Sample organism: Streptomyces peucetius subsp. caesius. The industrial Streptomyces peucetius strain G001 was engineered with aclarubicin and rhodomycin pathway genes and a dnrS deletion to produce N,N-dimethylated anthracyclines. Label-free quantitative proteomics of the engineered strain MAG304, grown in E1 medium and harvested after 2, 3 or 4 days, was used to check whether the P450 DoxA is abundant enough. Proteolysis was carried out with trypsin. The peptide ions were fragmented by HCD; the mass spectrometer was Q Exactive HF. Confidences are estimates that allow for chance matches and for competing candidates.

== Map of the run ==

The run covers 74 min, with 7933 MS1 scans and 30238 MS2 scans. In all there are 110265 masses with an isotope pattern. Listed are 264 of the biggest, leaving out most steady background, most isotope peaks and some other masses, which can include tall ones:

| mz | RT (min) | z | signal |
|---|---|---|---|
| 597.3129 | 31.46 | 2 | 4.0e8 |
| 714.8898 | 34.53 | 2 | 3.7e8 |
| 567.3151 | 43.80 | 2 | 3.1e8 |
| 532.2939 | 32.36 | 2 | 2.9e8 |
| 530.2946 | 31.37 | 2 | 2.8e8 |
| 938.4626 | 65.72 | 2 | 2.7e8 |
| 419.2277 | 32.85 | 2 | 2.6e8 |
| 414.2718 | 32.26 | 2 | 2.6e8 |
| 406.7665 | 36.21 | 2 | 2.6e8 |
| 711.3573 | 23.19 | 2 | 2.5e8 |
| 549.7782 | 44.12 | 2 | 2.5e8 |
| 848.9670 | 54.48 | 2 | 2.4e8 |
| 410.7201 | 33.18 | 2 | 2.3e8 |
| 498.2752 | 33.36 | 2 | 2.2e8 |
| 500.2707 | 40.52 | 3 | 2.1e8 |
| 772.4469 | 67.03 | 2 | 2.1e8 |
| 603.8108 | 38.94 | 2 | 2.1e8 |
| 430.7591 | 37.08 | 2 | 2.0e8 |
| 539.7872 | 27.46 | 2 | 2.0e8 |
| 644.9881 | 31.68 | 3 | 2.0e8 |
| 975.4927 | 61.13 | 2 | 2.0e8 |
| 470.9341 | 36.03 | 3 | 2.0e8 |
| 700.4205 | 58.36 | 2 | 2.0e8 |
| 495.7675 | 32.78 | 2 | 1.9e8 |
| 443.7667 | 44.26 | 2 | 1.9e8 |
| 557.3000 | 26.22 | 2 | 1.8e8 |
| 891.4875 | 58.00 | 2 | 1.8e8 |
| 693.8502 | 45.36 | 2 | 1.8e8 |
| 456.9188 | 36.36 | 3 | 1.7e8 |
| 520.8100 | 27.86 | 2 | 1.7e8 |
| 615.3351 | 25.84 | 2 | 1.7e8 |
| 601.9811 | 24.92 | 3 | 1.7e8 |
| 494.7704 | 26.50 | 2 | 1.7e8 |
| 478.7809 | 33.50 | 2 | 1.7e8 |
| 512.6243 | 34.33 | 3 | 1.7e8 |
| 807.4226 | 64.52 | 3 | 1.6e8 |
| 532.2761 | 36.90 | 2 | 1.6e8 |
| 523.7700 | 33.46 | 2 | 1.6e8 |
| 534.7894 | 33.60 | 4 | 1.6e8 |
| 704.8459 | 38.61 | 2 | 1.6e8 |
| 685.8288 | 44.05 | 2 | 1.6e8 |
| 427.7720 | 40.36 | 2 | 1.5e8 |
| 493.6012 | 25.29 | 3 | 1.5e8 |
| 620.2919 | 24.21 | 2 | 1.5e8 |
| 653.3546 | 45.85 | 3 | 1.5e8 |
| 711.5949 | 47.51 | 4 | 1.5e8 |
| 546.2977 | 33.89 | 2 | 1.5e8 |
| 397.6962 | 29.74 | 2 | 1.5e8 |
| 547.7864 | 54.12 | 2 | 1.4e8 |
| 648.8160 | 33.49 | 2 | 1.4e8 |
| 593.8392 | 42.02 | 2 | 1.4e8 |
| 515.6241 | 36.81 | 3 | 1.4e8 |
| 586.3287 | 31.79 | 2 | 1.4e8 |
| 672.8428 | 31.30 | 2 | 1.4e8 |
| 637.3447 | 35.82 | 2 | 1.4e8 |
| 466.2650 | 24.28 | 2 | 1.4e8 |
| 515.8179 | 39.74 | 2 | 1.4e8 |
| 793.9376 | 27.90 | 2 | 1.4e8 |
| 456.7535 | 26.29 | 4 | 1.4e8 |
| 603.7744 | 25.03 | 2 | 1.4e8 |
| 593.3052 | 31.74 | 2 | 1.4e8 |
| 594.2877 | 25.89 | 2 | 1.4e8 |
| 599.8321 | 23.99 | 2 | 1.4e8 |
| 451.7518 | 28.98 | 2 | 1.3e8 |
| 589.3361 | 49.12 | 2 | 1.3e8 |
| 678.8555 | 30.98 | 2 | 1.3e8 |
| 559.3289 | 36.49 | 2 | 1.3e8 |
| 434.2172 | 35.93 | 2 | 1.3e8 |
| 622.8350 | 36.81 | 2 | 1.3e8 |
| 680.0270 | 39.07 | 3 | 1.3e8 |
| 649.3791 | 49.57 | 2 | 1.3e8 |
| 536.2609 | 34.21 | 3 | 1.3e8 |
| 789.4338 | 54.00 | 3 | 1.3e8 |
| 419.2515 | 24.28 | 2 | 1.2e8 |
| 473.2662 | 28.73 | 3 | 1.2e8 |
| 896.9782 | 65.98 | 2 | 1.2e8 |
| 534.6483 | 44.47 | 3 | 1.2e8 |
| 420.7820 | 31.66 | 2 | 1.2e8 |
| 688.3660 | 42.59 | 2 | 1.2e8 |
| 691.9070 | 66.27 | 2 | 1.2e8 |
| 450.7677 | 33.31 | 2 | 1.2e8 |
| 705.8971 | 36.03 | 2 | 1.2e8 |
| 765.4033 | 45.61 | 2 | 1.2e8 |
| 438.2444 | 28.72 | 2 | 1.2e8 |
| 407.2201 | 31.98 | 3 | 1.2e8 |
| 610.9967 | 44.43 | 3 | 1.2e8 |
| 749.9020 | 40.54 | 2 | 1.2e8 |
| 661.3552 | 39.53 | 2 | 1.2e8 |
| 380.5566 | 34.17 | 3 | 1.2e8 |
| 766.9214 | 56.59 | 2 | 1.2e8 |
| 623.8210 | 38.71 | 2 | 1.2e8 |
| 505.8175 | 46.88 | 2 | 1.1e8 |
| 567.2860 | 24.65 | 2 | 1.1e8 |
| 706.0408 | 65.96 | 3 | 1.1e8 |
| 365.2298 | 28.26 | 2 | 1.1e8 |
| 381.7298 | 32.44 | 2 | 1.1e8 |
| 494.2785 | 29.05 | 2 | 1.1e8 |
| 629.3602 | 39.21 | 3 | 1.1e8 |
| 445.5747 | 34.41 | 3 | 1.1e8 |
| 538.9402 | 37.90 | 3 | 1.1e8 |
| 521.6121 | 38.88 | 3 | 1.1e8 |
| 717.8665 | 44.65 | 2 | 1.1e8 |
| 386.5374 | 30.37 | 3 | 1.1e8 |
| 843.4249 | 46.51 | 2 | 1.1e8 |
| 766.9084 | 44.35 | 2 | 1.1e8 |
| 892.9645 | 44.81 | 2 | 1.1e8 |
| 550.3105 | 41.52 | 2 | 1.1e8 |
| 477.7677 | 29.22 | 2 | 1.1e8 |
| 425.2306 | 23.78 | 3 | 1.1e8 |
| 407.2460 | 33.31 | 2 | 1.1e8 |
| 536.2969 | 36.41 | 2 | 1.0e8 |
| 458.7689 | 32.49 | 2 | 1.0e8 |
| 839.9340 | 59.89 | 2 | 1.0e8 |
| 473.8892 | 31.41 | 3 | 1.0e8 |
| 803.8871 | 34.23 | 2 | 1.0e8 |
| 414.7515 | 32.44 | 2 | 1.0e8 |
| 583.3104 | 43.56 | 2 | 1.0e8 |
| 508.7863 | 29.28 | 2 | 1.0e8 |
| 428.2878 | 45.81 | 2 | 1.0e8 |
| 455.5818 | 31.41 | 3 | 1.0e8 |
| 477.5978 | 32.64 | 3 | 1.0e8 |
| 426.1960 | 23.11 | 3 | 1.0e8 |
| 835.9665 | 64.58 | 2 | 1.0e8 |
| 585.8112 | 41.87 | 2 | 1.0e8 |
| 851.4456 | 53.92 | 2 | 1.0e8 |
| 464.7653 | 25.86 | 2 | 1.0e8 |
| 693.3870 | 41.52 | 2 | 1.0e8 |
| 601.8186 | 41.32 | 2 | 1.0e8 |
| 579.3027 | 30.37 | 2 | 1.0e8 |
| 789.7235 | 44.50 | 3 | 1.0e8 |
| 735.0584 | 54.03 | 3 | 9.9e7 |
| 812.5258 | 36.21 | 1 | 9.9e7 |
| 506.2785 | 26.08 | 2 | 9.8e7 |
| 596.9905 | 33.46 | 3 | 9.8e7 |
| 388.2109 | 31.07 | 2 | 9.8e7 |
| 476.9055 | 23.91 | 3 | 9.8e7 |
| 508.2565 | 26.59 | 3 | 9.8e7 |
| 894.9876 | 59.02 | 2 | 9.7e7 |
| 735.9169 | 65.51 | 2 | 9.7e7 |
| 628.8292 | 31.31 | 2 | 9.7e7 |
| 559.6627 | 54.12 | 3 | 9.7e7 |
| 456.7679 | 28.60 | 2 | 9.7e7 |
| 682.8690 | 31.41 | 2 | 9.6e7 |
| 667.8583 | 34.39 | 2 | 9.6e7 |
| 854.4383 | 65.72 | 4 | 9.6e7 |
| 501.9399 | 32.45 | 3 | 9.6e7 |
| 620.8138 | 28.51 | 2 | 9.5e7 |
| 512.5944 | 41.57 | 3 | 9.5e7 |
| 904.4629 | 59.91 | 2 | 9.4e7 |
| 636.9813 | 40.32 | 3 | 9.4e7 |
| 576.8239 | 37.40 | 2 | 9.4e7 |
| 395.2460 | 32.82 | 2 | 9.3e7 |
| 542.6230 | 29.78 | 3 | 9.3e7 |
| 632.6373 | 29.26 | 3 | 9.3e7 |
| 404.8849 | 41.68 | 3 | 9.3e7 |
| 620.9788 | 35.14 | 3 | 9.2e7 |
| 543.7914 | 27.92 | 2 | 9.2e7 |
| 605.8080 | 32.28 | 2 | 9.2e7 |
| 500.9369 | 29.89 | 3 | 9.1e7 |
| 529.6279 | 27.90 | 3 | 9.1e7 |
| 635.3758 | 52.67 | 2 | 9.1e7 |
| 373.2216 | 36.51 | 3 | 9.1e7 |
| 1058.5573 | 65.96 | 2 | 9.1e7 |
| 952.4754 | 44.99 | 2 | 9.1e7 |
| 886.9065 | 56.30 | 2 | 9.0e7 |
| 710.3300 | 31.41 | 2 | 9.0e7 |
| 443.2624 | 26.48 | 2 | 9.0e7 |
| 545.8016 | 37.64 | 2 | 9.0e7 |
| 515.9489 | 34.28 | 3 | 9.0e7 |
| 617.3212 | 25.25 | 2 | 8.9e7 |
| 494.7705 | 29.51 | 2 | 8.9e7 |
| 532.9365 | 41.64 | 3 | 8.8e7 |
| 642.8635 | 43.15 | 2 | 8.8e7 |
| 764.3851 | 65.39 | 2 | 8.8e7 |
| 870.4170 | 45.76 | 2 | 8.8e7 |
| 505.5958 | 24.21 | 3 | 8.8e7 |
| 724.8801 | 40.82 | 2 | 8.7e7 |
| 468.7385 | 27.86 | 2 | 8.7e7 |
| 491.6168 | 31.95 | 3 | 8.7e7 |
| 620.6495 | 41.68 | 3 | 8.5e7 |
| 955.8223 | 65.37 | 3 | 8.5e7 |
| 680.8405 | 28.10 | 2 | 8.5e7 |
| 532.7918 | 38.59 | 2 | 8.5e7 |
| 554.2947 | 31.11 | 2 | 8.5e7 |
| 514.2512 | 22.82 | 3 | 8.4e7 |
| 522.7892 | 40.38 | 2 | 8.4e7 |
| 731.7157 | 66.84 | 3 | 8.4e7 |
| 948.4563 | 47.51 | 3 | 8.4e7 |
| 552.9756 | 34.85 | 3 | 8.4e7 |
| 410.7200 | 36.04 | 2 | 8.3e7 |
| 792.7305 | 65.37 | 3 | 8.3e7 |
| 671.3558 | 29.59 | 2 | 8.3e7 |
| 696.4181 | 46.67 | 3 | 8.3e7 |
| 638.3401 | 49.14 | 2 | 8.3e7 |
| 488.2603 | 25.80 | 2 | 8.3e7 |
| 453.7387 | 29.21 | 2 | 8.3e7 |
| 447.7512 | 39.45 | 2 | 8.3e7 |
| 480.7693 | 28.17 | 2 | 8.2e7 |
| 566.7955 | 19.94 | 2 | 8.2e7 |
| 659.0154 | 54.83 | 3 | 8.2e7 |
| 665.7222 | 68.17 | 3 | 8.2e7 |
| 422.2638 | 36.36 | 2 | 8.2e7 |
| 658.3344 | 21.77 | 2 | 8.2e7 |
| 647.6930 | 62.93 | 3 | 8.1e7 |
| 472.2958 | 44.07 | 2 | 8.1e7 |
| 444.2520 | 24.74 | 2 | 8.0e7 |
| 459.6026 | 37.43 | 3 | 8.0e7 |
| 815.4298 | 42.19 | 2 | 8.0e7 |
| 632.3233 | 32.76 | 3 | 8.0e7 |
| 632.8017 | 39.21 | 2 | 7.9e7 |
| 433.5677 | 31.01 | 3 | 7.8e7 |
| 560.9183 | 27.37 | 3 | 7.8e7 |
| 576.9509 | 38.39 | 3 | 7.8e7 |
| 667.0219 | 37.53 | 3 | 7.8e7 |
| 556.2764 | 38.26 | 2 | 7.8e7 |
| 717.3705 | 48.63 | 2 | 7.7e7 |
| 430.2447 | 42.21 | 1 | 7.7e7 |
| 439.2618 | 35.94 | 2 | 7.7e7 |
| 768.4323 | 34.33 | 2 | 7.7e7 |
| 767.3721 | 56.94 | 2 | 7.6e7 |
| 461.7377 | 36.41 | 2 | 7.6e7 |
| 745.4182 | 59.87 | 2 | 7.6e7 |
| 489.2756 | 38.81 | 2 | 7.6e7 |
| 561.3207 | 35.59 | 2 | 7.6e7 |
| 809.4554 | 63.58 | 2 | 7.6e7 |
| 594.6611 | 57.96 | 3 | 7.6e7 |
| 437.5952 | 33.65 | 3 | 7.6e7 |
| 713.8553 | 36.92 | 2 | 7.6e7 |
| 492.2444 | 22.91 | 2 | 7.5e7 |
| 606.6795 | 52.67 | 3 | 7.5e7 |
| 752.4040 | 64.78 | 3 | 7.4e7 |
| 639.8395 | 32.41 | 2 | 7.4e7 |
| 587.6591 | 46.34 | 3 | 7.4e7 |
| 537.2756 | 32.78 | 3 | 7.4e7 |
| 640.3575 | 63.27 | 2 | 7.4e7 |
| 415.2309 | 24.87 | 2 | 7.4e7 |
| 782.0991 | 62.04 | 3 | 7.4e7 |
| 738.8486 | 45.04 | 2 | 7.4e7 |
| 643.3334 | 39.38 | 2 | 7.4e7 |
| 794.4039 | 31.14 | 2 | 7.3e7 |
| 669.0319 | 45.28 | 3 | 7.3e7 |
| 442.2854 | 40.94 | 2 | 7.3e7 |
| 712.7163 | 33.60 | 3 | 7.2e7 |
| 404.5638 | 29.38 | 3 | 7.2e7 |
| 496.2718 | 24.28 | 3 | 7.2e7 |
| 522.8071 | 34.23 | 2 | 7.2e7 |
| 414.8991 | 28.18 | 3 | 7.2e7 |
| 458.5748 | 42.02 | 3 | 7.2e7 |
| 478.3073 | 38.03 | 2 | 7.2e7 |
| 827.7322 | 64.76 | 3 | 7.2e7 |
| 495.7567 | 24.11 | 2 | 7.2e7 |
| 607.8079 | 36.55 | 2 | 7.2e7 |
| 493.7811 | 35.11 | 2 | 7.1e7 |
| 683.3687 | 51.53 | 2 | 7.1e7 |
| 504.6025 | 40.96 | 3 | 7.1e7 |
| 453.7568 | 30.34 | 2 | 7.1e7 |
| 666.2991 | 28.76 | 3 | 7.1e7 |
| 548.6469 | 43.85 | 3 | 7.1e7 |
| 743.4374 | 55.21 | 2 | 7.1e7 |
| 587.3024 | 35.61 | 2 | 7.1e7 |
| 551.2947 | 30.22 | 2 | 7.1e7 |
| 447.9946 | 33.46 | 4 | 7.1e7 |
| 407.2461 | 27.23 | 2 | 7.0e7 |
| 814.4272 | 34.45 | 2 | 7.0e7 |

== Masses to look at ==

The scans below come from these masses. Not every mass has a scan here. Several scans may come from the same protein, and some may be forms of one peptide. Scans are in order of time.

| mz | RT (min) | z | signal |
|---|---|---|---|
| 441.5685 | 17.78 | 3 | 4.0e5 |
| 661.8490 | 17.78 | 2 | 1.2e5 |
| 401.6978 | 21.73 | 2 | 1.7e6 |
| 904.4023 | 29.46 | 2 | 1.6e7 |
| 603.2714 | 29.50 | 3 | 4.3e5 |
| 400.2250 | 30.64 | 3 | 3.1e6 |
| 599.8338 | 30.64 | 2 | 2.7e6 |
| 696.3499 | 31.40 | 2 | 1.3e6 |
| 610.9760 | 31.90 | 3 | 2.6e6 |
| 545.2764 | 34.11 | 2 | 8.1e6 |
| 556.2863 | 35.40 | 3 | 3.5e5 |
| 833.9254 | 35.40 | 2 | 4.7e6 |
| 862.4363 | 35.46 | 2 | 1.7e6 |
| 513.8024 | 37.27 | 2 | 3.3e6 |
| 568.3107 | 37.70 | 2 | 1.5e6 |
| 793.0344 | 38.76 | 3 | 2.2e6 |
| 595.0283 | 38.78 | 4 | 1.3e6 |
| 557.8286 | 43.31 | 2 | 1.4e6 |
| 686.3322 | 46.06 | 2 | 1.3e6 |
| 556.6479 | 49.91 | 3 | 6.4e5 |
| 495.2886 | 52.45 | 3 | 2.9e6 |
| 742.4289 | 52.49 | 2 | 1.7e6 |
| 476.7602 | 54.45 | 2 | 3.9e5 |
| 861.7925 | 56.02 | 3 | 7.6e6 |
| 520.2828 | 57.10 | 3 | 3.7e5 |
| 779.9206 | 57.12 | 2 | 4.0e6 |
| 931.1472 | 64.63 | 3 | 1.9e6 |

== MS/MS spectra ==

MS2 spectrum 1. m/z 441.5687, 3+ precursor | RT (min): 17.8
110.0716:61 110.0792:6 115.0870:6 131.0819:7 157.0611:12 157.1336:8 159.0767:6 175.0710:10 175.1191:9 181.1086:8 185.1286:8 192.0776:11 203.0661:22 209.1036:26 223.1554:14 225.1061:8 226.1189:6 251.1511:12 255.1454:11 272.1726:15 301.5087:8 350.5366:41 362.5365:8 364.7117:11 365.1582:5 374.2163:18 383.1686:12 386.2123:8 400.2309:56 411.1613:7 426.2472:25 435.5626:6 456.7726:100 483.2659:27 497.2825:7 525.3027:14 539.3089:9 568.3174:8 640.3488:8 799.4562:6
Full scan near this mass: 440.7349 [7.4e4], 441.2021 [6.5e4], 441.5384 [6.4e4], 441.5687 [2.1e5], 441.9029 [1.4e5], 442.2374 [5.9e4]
Explained peaks:
y1	175.1191
y2	272.1726
y7^2	364.7117
y8	799.4562
y8^2	400.2309
y9^2	456.7726
y10^2	525.3027
y10^3	350.5366
y11^3	374.2163
b2	203.0661
b4	411.1613
y2-17	255.1454
y5-17	539.3089
y6-17	640.3488
a2	175.0710
a4	383.1686
prec-18^3	435.5626
int TG-28	131.0819
int LA-28	157.1336
int TG	159.0767
int AH-28	181.1086
int LA	185.1286
int AH	209.1036
int HL-28	223.1554
int HL	251.1511
int TGAR	386.2123
Imm-H	110.0716
Match: SDAHLAATGARPR (confidence 99%)

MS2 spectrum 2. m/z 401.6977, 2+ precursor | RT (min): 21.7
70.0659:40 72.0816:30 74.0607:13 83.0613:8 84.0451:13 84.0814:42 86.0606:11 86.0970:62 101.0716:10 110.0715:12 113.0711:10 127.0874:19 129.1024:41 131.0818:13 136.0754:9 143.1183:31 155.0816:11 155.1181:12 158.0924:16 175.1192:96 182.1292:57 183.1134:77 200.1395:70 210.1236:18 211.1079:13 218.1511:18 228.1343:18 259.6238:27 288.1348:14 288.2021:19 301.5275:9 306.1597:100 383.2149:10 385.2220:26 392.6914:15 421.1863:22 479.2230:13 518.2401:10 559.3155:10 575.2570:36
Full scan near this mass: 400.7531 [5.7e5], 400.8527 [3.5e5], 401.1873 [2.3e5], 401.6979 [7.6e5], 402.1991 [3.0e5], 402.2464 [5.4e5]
Explained peaks:
y1	175.1192
y2	306.1597
y3	421.1863
y4	518.2401
y4^2	259.6238
y5	575.2570
y5^2	288.1348
b2	228.1343
y1-17	158.0924
b2-18	210.1236
b2-17	211.1079
b5-18	479.2230
a1	101.0716
a2	200.1395
prec-18^2	392.6914
int GP-28	127.0874
int GP	155.0816
Imm-P	70.0659
Imm-V	72.0816
Imm-Q-17	84.0451
Match: QVGPDMR (confidence 99%)

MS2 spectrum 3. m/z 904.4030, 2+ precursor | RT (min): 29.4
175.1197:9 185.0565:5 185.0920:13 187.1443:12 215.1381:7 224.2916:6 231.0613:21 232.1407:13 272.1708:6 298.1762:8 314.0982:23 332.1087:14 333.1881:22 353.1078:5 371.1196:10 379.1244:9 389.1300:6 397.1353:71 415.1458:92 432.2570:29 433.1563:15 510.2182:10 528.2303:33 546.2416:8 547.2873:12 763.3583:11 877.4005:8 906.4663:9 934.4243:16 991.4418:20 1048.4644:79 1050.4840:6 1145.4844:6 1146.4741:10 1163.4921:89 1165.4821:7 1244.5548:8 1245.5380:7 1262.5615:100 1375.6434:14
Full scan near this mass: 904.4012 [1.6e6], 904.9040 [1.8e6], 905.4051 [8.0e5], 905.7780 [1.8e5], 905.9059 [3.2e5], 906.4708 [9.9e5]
Explained peaks:
y1	175.1197
y2	232.1407
y3	333.1881
y4	432.2570
y5	547.2873
y7	763.3583
y8	877.4005
y9	934.4243
y10	991.4418
y11	1048.4644
y12	1163.4921
y13	1262.5615
y14	1375.6434
b2	231.0613
b3	332.1087
b4	433.1563
b5	546.2416
y12-18	1145.4844
y12-17	1146.4741
y13-18	1244.5548
y13-17	1245.5380
b3-18	314.0982
b4-18	415.1458
b5-18	528.2303
int TI-28	187.1443
int TI	215.1381
Match: DDTTIVDGGGNSEDVTGR (confidence 99%)

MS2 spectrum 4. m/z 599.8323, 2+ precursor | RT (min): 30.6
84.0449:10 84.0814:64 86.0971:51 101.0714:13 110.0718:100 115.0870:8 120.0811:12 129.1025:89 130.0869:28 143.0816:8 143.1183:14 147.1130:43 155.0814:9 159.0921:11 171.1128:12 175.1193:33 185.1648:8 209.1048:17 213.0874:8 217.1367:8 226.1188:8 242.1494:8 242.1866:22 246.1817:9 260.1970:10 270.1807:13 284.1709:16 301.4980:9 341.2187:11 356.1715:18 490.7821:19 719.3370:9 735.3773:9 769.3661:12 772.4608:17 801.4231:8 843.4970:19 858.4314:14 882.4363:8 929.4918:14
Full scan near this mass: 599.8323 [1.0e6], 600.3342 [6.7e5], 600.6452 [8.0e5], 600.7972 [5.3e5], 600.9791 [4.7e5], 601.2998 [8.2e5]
Explained peaks:
y1	147.1130
y2	246.1817
y8	772.4608
y9	843.4970
y10^2	490.7821
b3	356.1715
b8	769.3661
y1-18	129.1025
y1-17	130.0869
int AV-28	143.1183
int AV	171.1128
int AH	209.1048
Imm-E-18	84.0449
Imm-K-17	84.0814
Imm-L/I	86.0971
Imm-H	110.0718
Imm-F	120.0811
Match: FAHAGGEVLAVK (confidence 99%)

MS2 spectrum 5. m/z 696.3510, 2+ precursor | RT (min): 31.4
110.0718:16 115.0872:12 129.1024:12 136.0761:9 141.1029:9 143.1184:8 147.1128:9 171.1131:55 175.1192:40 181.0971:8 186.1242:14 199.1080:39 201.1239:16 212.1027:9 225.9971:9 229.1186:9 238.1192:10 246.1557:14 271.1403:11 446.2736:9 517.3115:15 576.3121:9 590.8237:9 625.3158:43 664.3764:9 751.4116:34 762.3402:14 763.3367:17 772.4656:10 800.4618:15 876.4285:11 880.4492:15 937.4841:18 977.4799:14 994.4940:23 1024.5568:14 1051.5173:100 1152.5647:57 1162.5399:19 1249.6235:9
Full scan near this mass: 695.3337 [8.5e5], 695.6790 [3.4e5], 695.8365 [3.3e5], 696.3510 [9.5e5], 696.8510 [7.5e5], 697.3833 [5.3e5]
Explained peaks:
y1	175.1192
y2	246.1557
y4	446.2736
y5	517.3115
y6	664.3764
y7	751.4116
y8	880.4492
y9	937.4841
y10	994.4940
y11	1051.5173
y12	1152.5647
y13	1249.6235
y13^2	625.3158
y10-17	977.4799
a2	115.0872
int VA-28	143.1184
int VA	171.1131
int PT-18	181.0971
int PT	199.1080
int TV	201.1239
Match: AAPTGGGESFATVAR (confidence 99%)

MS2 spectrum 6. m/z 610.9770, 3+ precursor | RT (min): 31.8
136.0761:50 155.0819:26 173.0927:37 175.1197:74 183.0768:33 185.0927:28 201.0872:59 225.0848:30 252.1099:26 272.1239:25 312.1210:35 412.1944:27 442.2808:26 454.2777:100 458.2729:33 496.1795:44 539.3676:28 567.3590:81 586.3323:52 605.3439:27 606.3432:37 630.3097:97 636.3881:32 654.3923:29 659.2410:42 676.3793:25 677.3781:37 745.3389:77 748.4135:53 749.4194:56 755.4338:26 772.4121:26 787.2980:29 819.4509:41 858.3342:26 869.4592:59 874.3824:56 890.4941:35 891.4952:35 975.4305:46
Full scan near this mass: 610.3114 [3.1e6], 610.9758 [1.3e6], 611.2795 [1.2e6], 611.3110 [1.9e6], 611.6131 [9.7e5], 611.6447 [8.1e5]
Explained peaks:
y1	175.1197
y5	630.3097
y6	745.3389
y7	874.3824
y8	975.4305
b4	454.2777
b5	567.3590
b6	654.3923
b7	755.4338
b6-18	636.3881
a5	539.3676
Match: RSPLLSTTTEDGFNHR (confidence 99%)

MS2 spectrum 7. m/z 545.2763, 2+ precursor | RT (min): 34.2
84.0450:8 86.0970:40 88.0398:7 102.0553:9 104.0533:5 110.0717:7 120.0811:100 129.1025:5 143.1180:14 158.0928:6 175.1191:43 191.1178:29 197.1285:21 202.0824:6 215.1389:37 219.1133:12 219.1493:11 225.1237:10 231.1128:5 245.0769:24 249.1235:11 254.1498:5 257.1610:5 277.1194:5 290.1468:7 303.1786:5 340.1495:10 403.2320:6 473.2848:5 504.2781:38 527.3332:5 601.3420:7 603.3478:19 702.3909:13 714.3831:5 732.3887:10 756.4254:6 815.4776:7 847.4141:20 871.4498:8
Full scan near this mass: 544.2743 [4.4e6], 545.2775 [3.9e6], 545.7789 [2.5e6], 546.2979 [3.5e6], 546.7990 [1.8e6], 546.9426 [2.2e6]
Explained peaks:
y1	175.1191
y2	290.1468
y3	403.2320
y4	504.2781
y5	603.3478
y6	732.3887
y7	847.4141
y1-17	158.0928
y6-18	714.3831
b2-18	225.1237
b3-18	340.1495
a1	102.0553
a2	215.1389
int DE	245.0769
Imm-E-18	84.0450
Imm-L/I	86.0970
Imm-D	88.0398
Match: ELDEVTLDR (confidence 99%)

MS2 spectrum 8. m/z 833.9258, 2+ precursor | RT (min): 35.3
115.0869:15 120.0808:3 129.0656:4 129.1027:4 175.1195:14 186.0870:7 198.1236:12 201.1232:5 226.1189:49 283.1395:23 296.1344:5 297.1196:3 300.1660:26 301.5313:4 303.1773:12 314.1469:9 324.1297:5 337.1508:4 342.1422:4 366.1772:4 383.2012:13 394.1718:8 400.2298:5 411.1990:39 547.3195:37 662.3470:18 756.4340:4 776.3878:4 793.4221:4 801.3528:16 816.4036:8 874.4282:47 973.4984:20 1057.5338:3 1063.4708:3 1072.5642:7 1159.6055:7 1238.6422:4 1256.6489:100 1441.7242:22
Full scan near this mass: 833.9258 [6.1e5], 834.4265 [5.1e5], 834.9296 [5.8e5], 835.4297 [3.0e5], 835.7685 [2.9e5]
Explained peaks:
y1	175.1195
y5	547.3195
y6	662.3470
y8	874.4282
y9	973.4984
y10	1072.5642
y11	1159.6055
y12	1256.6489
y14	1441.7242
b2	226.1189
b3	283.1395
b4	411.1990
b8	793.4221
y12-18	1238.6422
b4-17	394.1718
b8-17	776.3878
a2	198.1236
a4	383.2012
int QG	186.0870
int QGQ	314.1469
Match: PQGQPSVVPDDGLTTR (confidence 99%)

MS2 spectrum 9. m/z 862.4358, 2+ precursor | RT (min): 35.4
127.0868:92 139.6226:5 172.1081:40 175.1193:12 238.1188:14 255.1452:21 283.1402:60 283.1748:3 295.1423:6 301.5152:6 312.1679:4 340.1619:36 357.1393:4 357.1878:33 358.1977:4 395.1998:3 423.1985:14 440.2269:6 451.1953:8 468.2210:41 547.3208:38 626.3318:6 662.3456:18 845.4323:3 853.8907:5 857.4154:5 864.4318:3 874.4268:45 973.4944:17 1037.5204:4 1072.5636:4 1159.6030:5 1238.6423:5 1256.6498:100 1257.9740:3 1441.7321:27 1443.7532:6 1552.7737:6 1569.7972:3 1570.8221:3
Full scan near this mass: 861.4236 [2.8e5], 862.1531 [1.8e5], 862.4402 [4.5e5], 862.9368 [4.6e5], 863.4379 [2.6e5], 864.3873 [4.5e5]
Against scan 8, the neutral mass is about 57.02 Da heavier. Recurring here: that scan's y5, y6, y8, y9, y10, y11, y12 and y14. Shifted by that mass: scan 8's b2 to 283.1402, b3 to 340.1619, b4 to 468.2210.
Explained peaks:
y1	175.1193
y5	547.3208
y6	662.3456
y8	874.4268
y9	973.4944
y10	1072.5636
y11	1159.6030
y12	1256.6498
y14	1441.7321
y15	1569.7972
b2	283.1402
b3	340.1619
b4	468.2210
y12-18	1238.6423
y15-17	1552.7737
b4-17	451.1953
a1	127.0868
a2	255.1452
a3	312.1679
a4	440.2269
Match: [Carbamidomethyl]-PQGQPSVVPDDGLTTR (confidence 90%)

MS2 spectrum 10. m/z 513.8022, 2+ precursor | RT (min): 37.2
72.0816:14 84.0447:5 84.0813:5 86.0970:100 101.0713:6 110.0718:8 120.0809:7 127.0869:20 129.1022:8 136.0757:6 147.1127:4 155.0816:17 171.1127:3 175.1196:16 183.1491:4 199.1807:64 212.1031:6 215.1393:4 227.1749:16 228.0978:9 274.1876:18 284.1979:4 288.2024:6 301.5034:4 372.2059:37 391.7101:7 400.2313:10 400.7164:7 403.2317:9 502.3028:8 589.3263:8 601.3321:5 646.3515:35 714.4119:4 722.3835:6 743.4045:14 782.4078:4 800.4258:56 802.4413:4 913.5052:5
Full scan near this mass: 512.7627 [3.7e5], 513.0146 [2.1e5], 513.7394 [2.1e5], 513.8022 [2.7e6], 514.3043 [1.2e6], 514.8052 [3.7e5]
Explained peaks:
y1	175.1196
y2	274.1876
y3	403.2317
y4	502.3028
y5	589.3263
y6	646.3515
y7	743.4045
y7^2	372.2059
y8	800.4258
y8^2	400.7164
y9	913.5052
b2	227.1749
b3	284.1979
y8-18	782.4078
y8-18^2	391.7101
a2	199.1807
int GP-28	127.0869
int GP	155.0816
int LG	171.1127
int GPG	212.1031
Imm-V	72.0816
Imm-E-18	84.0447
Imm-L/I	86.0970
Match: LLGPGSVEVR (confidence 99%)

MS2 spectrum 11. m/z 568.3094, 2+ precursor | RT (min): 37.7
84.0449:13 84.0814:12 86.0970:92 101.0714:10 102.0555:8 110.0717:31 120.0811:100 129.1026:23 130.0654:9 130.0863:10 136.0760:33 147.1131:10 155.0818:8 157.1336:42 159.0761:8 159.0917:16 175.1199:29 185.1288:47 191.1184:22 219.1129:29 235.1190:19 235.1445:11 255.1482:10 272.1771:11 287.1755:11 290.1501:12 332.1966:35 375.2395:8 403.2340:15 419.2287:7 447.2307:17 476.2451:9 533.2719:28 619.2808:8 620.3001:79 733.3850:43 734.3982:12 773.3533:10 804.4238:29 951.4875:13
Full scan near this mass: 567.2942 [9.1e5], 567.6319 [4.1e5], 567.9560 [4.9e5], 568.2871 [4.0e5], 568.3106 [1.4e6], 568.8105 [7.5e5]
Explained peaks:
y1	147.1131
y4	419.2287
y5	476.2451
y6	533.2719
y7	620.3001
y8	733.3850
y10	951.4875
b2	185.1288
b3	332.1966
b4	403.2340
b9	804.4238
y1-18	129.1026
y1-17	130.0863
a2	157.1336
a4	375.2395
int AF-28	191.1184
int AF	219.1129
int AFA	290.1501
Imm-Q-17	84.0449
Imm-K-17	84.0814
Imm-L/I	86.0970
Imm-Q	101.0714
Imm-F	120.0811
Match: LAFAISGGSGQK (confidence 99%)

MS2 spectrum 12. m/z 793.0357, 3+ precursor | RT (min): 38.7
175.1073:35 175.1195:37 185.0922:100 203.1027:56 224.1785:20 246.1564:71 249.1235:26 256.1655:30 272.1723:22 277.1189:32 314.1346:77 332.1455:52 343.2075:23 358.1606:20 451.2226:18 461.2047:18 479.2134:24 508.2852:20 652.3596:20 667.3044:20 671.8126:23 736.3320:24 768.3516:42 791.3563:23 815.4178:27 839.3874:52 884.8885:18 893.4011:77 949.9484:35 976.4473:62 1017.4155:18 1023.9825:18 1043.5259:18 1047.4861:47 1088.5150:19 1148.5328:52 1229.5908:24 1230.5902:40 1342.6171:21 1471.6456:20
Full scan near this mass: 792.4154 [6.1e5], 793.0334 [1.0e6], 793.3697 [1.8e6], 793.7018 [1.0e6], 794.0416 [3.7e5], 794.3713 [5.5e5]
Explained peaks:
y1	175.1195
y2	246.1564
y5	667.3044
y6	768.3516
y7	839.3874
y8	976.4473
y9	1047.4861
y10	1148.5328
y12	1342.6171
y12^2	671.8126
y13	1471.6456
y13^2	736.3320
y15^2	893.4011
y16^2	949.9484
b2	203.1027
b3	332.1455
b4	479.2134
y14-18^2	791.3563
y15-17^2	884.8885
b2-18	185.0922
b3-18	314.1346
b4-18	461.2047
a2	175.1073
a4	451.2226
int EF-28	249.1235
int EF	277.1189
Match: TTEFLWQEGHTAHATYEEAR (confidence 99%)

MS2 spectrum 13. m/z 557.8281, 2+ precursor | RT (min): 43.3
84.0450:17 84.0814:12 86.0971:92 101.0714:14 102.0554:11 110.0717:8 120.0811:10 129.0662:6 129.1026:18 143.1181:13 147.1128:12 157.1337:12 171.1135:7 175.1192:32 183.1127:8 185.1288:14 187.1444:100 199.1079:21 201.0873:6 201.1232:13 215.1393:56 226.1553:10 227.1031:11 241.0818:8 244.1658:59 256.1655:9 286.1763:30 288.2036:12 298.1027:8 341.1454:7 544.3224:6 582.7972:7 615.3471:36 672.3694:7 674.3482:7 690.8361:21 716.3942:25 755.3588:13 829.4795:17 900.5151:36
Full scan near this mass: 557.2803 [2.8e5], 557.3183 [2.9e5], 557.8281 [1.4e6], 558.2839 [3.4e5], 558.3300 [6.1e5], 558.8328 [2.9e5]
Explained peaks:
y1	175.1192
y2	288.2036
y5	615.3471
y6	716.3942
y7	829.4795
y8	900.5151
b2	215.1393
b3	286.1763
a2	187.1444
int LA-28	157.1337
int TP-28	171.1135
int LA	185.1288
int TP	199.1079
Imm-E-18	84.0450
Imm-L/I	86.0971
Imm-E	102.0554
Match: TLALTPTELR (confidence 99%)

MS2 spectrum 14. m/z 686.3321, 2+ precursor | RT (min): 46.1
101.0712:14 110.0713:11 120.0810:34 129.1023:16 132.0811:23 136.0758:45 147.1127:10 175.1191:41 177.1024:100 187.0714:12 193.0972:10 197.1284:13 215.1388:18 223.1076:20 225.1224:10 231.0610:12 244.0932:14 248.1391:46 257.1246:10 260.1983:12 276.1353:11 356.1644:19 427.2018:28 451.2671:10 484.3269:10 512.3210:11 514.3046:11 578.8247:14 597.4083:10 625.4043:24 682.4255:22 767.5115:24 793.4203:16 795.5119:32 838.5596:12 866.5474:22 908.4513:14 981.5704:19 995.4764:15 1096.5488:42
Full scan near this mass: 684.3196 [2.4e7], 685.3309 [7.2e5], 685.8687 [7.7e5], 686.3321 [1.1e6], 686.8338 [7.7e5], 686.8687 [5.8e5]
Explained peaks: no ion series assigned
Match: no peptide assigned
Part of the spectrum fits: IRELLGLADDQGA/2 at m/z 685.87, with b4 512.3210, b5 625.4043, b6 682.4255, b7 795.5119, b8 866.5474, b9 981.5704

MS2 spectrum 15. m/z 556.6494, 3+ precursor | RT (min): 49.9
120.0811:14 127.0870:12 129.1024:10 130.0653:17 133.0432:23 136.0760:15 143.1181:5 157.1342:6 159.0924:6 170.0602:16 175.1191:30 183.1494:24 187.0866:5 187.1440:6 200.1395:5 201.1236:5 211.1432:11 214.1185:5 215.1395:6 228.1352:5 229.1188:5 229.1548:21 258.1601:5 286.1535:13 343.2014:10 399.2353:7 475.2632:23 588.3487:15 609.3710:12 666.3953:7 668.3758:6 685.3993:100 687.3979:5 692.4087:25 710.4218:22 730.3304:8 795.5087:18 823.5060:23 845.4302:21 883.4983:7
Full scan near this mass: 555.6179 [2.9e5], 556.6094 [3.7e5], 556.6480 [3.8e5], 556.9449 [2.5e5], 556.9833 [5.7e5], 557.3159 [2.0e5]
Explained peaks:
y1	175.1191
y4	475.2632
y5	588.3487
y6	685.3993
y6^2	343.2014
y7	845.4302
b2	286.1535
b3	399.2353
b5	609.3710
b6	710.4218
b7	823.5060
y6-17	668.3758
b6-18	692.4087
a2	258.1601
a7	795.5087
int IP-28	183.1494
int LT-28	187.1440
int LS	201.1236
int IP	211.1432
int NV	214.1185
int LT	215.1395
Imm-C(cam)	133.0432
Match: ERIPLTLC[Carbamidomethyl]PLSNVR (confidence 99%)
From: Adenine deaminase (OGH68_11535, A0ABY6I7V2)

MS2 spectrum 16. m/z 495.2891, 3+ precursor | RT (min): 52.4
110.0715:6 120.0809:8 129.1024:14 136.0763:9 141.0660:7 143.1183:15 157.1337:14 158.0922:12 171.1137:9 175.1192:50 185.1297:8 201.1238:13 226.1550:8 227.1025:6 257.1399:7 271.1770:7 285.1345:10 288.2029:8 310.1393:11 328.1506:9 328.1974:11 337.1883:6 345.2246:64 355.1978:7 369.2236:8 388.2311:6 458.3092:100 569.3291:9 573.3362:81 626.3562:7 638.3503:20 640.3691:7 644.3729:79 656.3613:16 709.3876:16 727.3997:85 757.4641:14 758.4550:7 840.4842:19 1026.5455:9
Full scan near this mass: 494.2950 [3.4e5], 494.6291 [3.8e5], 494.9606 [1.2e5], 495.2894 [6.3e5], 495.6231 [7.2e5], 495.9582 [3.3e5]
Explained peaks:
y1	175.1192
y2	288.2029
y3	345.2246
y4	458.3092
y5	573.3362
y6	644.3729
y7	757.4641
b2	226.1550
b3	355.1978
b5	569.3291
b6	656.3613
b7	727.3997
b8	840.4842
b10	1026.5455
y1-17	158.0922
y2-17	271.1770
y3-17	328.1974
y6-18	626.3562
b3-18	337.1883
b6-18	638.3503
b7-18	709.3876
int LG-28	143.1183
int AL-28	157.1337
int LG	171.1137
int AL	185.1297
int LS	201.1238
int PE	227.1025
int PET-18	310.1393
int PET	328.1506
Match: KPETLSALADLGIR (confidence 99%)

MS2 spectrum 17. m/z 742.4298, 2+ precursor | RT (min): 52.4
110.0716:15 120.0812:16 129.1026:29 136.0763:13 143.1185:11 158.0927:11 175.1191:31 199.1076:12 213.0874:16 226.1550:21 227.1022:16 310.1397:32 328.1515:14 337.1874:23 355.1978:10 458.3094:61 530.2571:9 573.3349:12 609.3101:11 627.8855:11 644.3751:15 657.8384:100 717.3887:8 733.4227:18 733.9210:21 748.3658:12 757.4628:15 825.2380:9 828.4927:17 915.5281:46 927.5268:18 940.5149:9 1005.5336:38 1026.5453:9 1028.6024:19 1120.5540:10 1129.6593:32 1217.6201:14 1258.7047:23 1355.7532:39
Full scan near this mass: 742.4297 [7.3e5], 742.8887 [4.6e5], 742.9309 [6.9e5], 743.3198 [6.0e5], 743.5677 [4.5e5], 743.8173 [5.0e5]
The same neutral mass as scan 16, in a different charge state and at about the same time. The peaks in common include scan 16's b2, b3, b10, y1, y4, y5, y6 and y7.
Explained peaks:
y1	175.1191
y4	458.3094
y5	573.3349
y6	644.3751
y7	757.4628
y8	828.4927
y9	915.5281
y10	1028.6024
y11	1129.6593
y12	1258.7047
y13	1355.7532
b2	226.1550
b3	355.1978
b10	1026.5453
y1-17	158.0927
b3-18	337.1874
prec-18^2	733.4227
prec-17^2	733.9210
int PE-28	199.1076
int PE	227.1022
int PET-18	310.1397
int PET	328.1515
Match: KPETLSALADLGIR (confidence 99%)

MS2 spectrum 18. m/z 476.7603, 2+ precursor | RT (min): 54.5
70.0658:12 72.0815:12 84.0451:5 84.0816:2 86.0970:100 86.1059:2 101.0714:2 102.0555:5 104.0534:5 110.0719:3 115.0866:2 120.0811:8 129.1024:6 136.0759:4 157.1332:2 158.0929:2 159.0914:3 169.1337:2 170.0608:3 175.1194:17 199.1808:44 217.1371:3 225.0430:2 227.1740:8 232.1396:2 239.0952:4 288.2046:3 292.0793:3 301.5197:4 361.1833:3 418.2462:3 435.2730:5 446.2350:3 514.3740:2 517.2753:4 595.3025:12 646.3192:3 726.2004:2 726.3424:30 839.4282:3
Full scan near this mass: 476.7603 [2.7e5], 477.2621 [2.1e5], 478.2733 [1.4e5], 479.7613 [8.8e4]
Explained peaks:
y1	175.1194
y2	288.2046
y3	435.2730
y4	595.3025
y5	726.3424
y6	839.4282
b2	227.1740
y1-17	158.0929
y3-17	418.2462
a2	199.1808
int MC[Carbamidomethyl]	292.0793
Imm-L/I	86.0970
Imm-M	104.0534
Imm-F	120.0811
Match: LIMC[Carbamidomethyl]FLR (confidence 99%)
From: Adenine deaminase (OGH68_11535, A0ABY6I7V2)

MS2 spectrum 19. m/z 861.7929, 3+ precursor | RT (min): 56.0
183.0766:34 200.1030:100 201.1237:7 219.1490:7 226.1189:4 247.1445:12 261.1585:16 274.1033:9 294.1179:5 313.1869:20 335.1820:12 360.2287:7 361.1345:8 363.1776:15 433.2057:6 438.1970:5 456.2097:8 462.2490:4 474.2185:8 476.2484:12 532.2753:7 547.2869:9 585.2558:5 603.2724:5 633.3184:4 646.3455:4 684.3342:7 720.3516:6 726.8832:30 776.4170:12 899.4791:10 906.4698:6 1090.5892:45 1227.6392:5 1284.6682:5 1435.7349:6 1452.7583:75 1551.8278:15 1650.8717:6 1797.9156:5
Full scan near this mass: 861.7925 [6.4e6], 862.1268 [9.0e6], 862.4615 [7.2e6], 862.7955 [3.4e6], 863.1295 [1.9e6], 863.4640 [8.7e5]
Explained peaks: no ion series assigned
Match: not identified

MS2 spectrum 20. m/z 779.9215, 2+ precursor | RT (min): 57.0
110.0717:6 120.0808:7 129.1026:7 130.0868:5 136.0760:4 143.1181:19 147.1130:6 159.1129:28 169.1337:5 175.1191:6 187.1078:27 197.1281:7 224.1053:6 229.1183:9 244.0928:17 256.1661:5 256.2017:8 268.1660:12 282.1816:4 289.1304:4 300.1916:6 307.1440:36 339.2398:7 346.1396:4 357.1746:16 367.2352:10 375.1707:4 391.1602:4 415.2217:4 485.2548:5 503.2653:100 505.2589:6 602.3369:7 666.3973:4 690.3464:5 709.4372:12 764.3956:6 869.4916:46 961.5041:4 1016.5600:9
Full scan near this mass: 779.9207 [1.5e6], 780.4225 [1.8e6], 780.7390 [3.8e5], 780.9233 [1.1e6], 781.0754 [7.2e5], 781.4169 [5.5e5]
Explained peaks:
y1	147.1130
y2	307.1440
y4	503.2653
y5	602.3369
y8	869.4916
y9	1016.5600
b2	187.1078
b3	300.1916
b4	415.2217
b6	690.3464
y1-18	129.1026
y1-17	130.0868
y4-18	485.2548
b3-18	282.1816
a2	159.1129
int VP-28	169.1337
int VP	197.1281
int ID	229.1183
int DQ	244.0928
int PGL	268.1660
int IDQ	357.1746
int PGLV	367.2352
int DQF	391.1602
Imm-F	120.0808
Match: SVIDQFPGLVPVC[Carbamidomethyl]K (confidence 99%)

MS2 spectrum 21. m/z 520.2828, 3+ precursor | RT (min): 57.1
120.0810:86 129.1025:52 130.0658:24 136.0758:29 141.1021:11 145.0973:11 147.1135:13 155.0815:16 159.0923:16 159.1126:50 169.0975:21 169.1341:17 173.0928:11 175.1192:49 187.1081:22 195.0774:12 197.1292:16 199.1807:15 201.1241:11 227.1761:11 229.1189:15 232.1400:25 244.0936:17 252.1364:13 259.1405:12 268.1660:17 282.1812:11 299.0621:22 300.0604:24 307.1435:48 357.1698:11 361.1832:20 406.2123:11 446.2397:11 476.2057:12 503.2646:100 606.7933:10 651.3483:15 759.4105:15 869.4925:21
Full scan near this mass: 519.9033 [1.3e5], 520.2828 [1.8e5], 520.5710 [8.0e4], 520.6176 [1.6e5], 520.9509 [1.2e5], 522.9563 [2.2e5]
The same neutral mass as scan 20, in a different charge state and at about the same time. Recurring here: that scan's b2, y1, y2, y4 and y8.
Explained peaks:
y1	147.1135
y2	307.1435
y3	406.2123
y4	503.2646
y4^2	252.1364
y8	869.4925
b2	187.1081
y1-18	129.1025
b2-18	169.0975
b3-18	282.1812
a2	159.1126
int PG	155.0815
int VP-28	169.1341
int VP	197.1292
int ID-28	201.1241
int ID	229.1189
int DQ	244.0936
int PGL	268.1660
Imm-F	120.0810
Match: SVIDQFPGLVPVC[Carbamidomethyl]K (confidence 90%)

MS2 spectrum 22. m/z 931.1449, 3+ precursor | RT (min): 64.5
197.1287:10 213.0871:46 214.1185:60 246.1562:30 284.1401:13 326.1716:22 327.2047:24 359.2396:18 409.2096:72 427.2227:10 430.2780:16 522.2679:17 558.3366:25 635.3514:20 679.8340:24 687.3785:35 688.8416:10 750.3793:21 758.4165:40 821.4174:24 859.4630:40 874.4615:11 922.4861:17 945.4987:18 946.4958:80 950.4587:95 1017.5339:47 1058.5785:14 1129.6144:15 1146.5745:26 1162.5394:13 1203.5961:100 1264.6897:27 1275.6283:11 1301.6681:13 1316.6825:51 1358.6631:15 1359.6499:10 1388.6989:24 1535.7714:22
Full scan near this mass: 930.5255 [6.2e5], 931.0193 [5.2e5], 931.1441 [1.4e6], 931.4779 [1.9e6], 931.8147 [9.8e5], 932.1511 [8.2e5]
Explained peaks:
y2	246.1562
y3	359.2396
y4	430.2780
y5	558.3366
y6	687.3785
y7	758.4165
y8	859.4630
y9	946.4958
y10	1017.5339
y11	1146.5745
y12	1203.5961
y13	1316.6825
b5	522.2679
b6	635.3514
b7	750.3793
b8	821.4174
b9	950.4587
b11	1162.5394
b12	1275.6283
b13^2	688.8416
b13-18	1358.6631
b13-18^2	679.8340
int PD	213.0871
int PDL	326.1716
int PDLT	427.2227
Match: GVHDLLDAEPDLTVIGEASTAEQALAR (confidence 99%)

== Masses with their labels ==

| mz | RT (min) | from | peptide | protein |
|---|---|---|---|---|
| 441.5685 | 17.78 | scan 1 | SDAHLAATGARPR | - |
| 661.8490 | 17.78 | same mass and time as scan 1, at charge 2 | SDAHLAATGARPR | - |
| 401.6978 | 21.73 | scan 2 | QVGPDMR | - |
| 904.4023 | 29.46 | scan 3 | DDTTIVDGGGNSEDVTGR | - |
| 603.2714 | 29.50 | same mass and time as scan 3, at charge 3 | DDTTIVDGGGNSEDVTGR | - |
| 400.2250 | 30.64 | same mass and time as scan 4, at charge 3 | FAHAGGEVLAVK | - |
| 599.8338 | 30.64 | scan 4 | FAHAGGEVLAVK | - |
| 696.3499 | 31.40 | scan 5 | AAPTGGGESFATVAR | - |
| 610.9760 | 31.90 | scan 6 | RSPLLSTTTEDGFNHR | - |
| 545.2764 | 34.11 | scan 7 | ELDEVTLDR | - |
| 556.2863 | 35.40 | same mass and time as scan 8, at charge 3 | PQGQPSVVPDDGLTTR | - |
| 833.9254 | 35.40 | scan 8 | PQGQPSVVPDDGLTTR | - |
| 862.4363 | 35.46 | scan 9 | [Carbamidomethyl]-PQGQPSVVPDDGLTTR | - |
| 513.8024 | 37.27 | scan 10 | LLGPGSVEVR | - |
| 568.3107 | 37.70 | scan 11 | LAFAISGGSGQK | - |
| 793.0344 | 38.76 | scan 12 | TTEFLWQEGHTAHATYEEAR | - |
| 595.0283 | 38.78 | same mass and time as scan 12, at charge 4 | TTEFLWQEGHTAHATYEEAR | - |
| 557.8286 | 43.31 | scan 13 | TLALTPTELR | - |
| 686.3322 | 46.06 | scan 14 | unknown | - |
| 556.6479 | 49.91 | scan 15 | ERIPLTLC[Carbamidomethyl]PLSNVR | Adenine deaminase (A0ABY6I7V2) |
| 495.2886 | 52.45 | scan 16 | KPETLSALADLGIR | - |
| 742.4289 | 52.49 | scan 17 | KPETLSALADLGIR | - |
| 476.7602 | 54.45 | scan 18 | LIMC[Carbamidomethyl]FLR | Adenine deaminase (A0ABY6I7V2) |
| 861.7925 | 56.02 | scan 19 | unknown | - |
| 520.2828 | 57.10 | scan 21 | SVIDQFPGLVPVC[Carbamidomethyl]K | - |
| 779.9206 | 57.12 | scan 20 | SVIDQFPGLVPVC[Carbamidomethyl]K | - |
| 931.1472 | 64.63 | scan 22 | GVHDLLDAEPDLTVIGEASTAEQALAR | - |

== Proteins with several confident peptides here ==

- Scans 15 and 18: 2 peptides of Adenine deaminase (OGH68_11535, A0ABY6I7V2). These scans cover residues 128-134 and 230-243 of its 333 residues.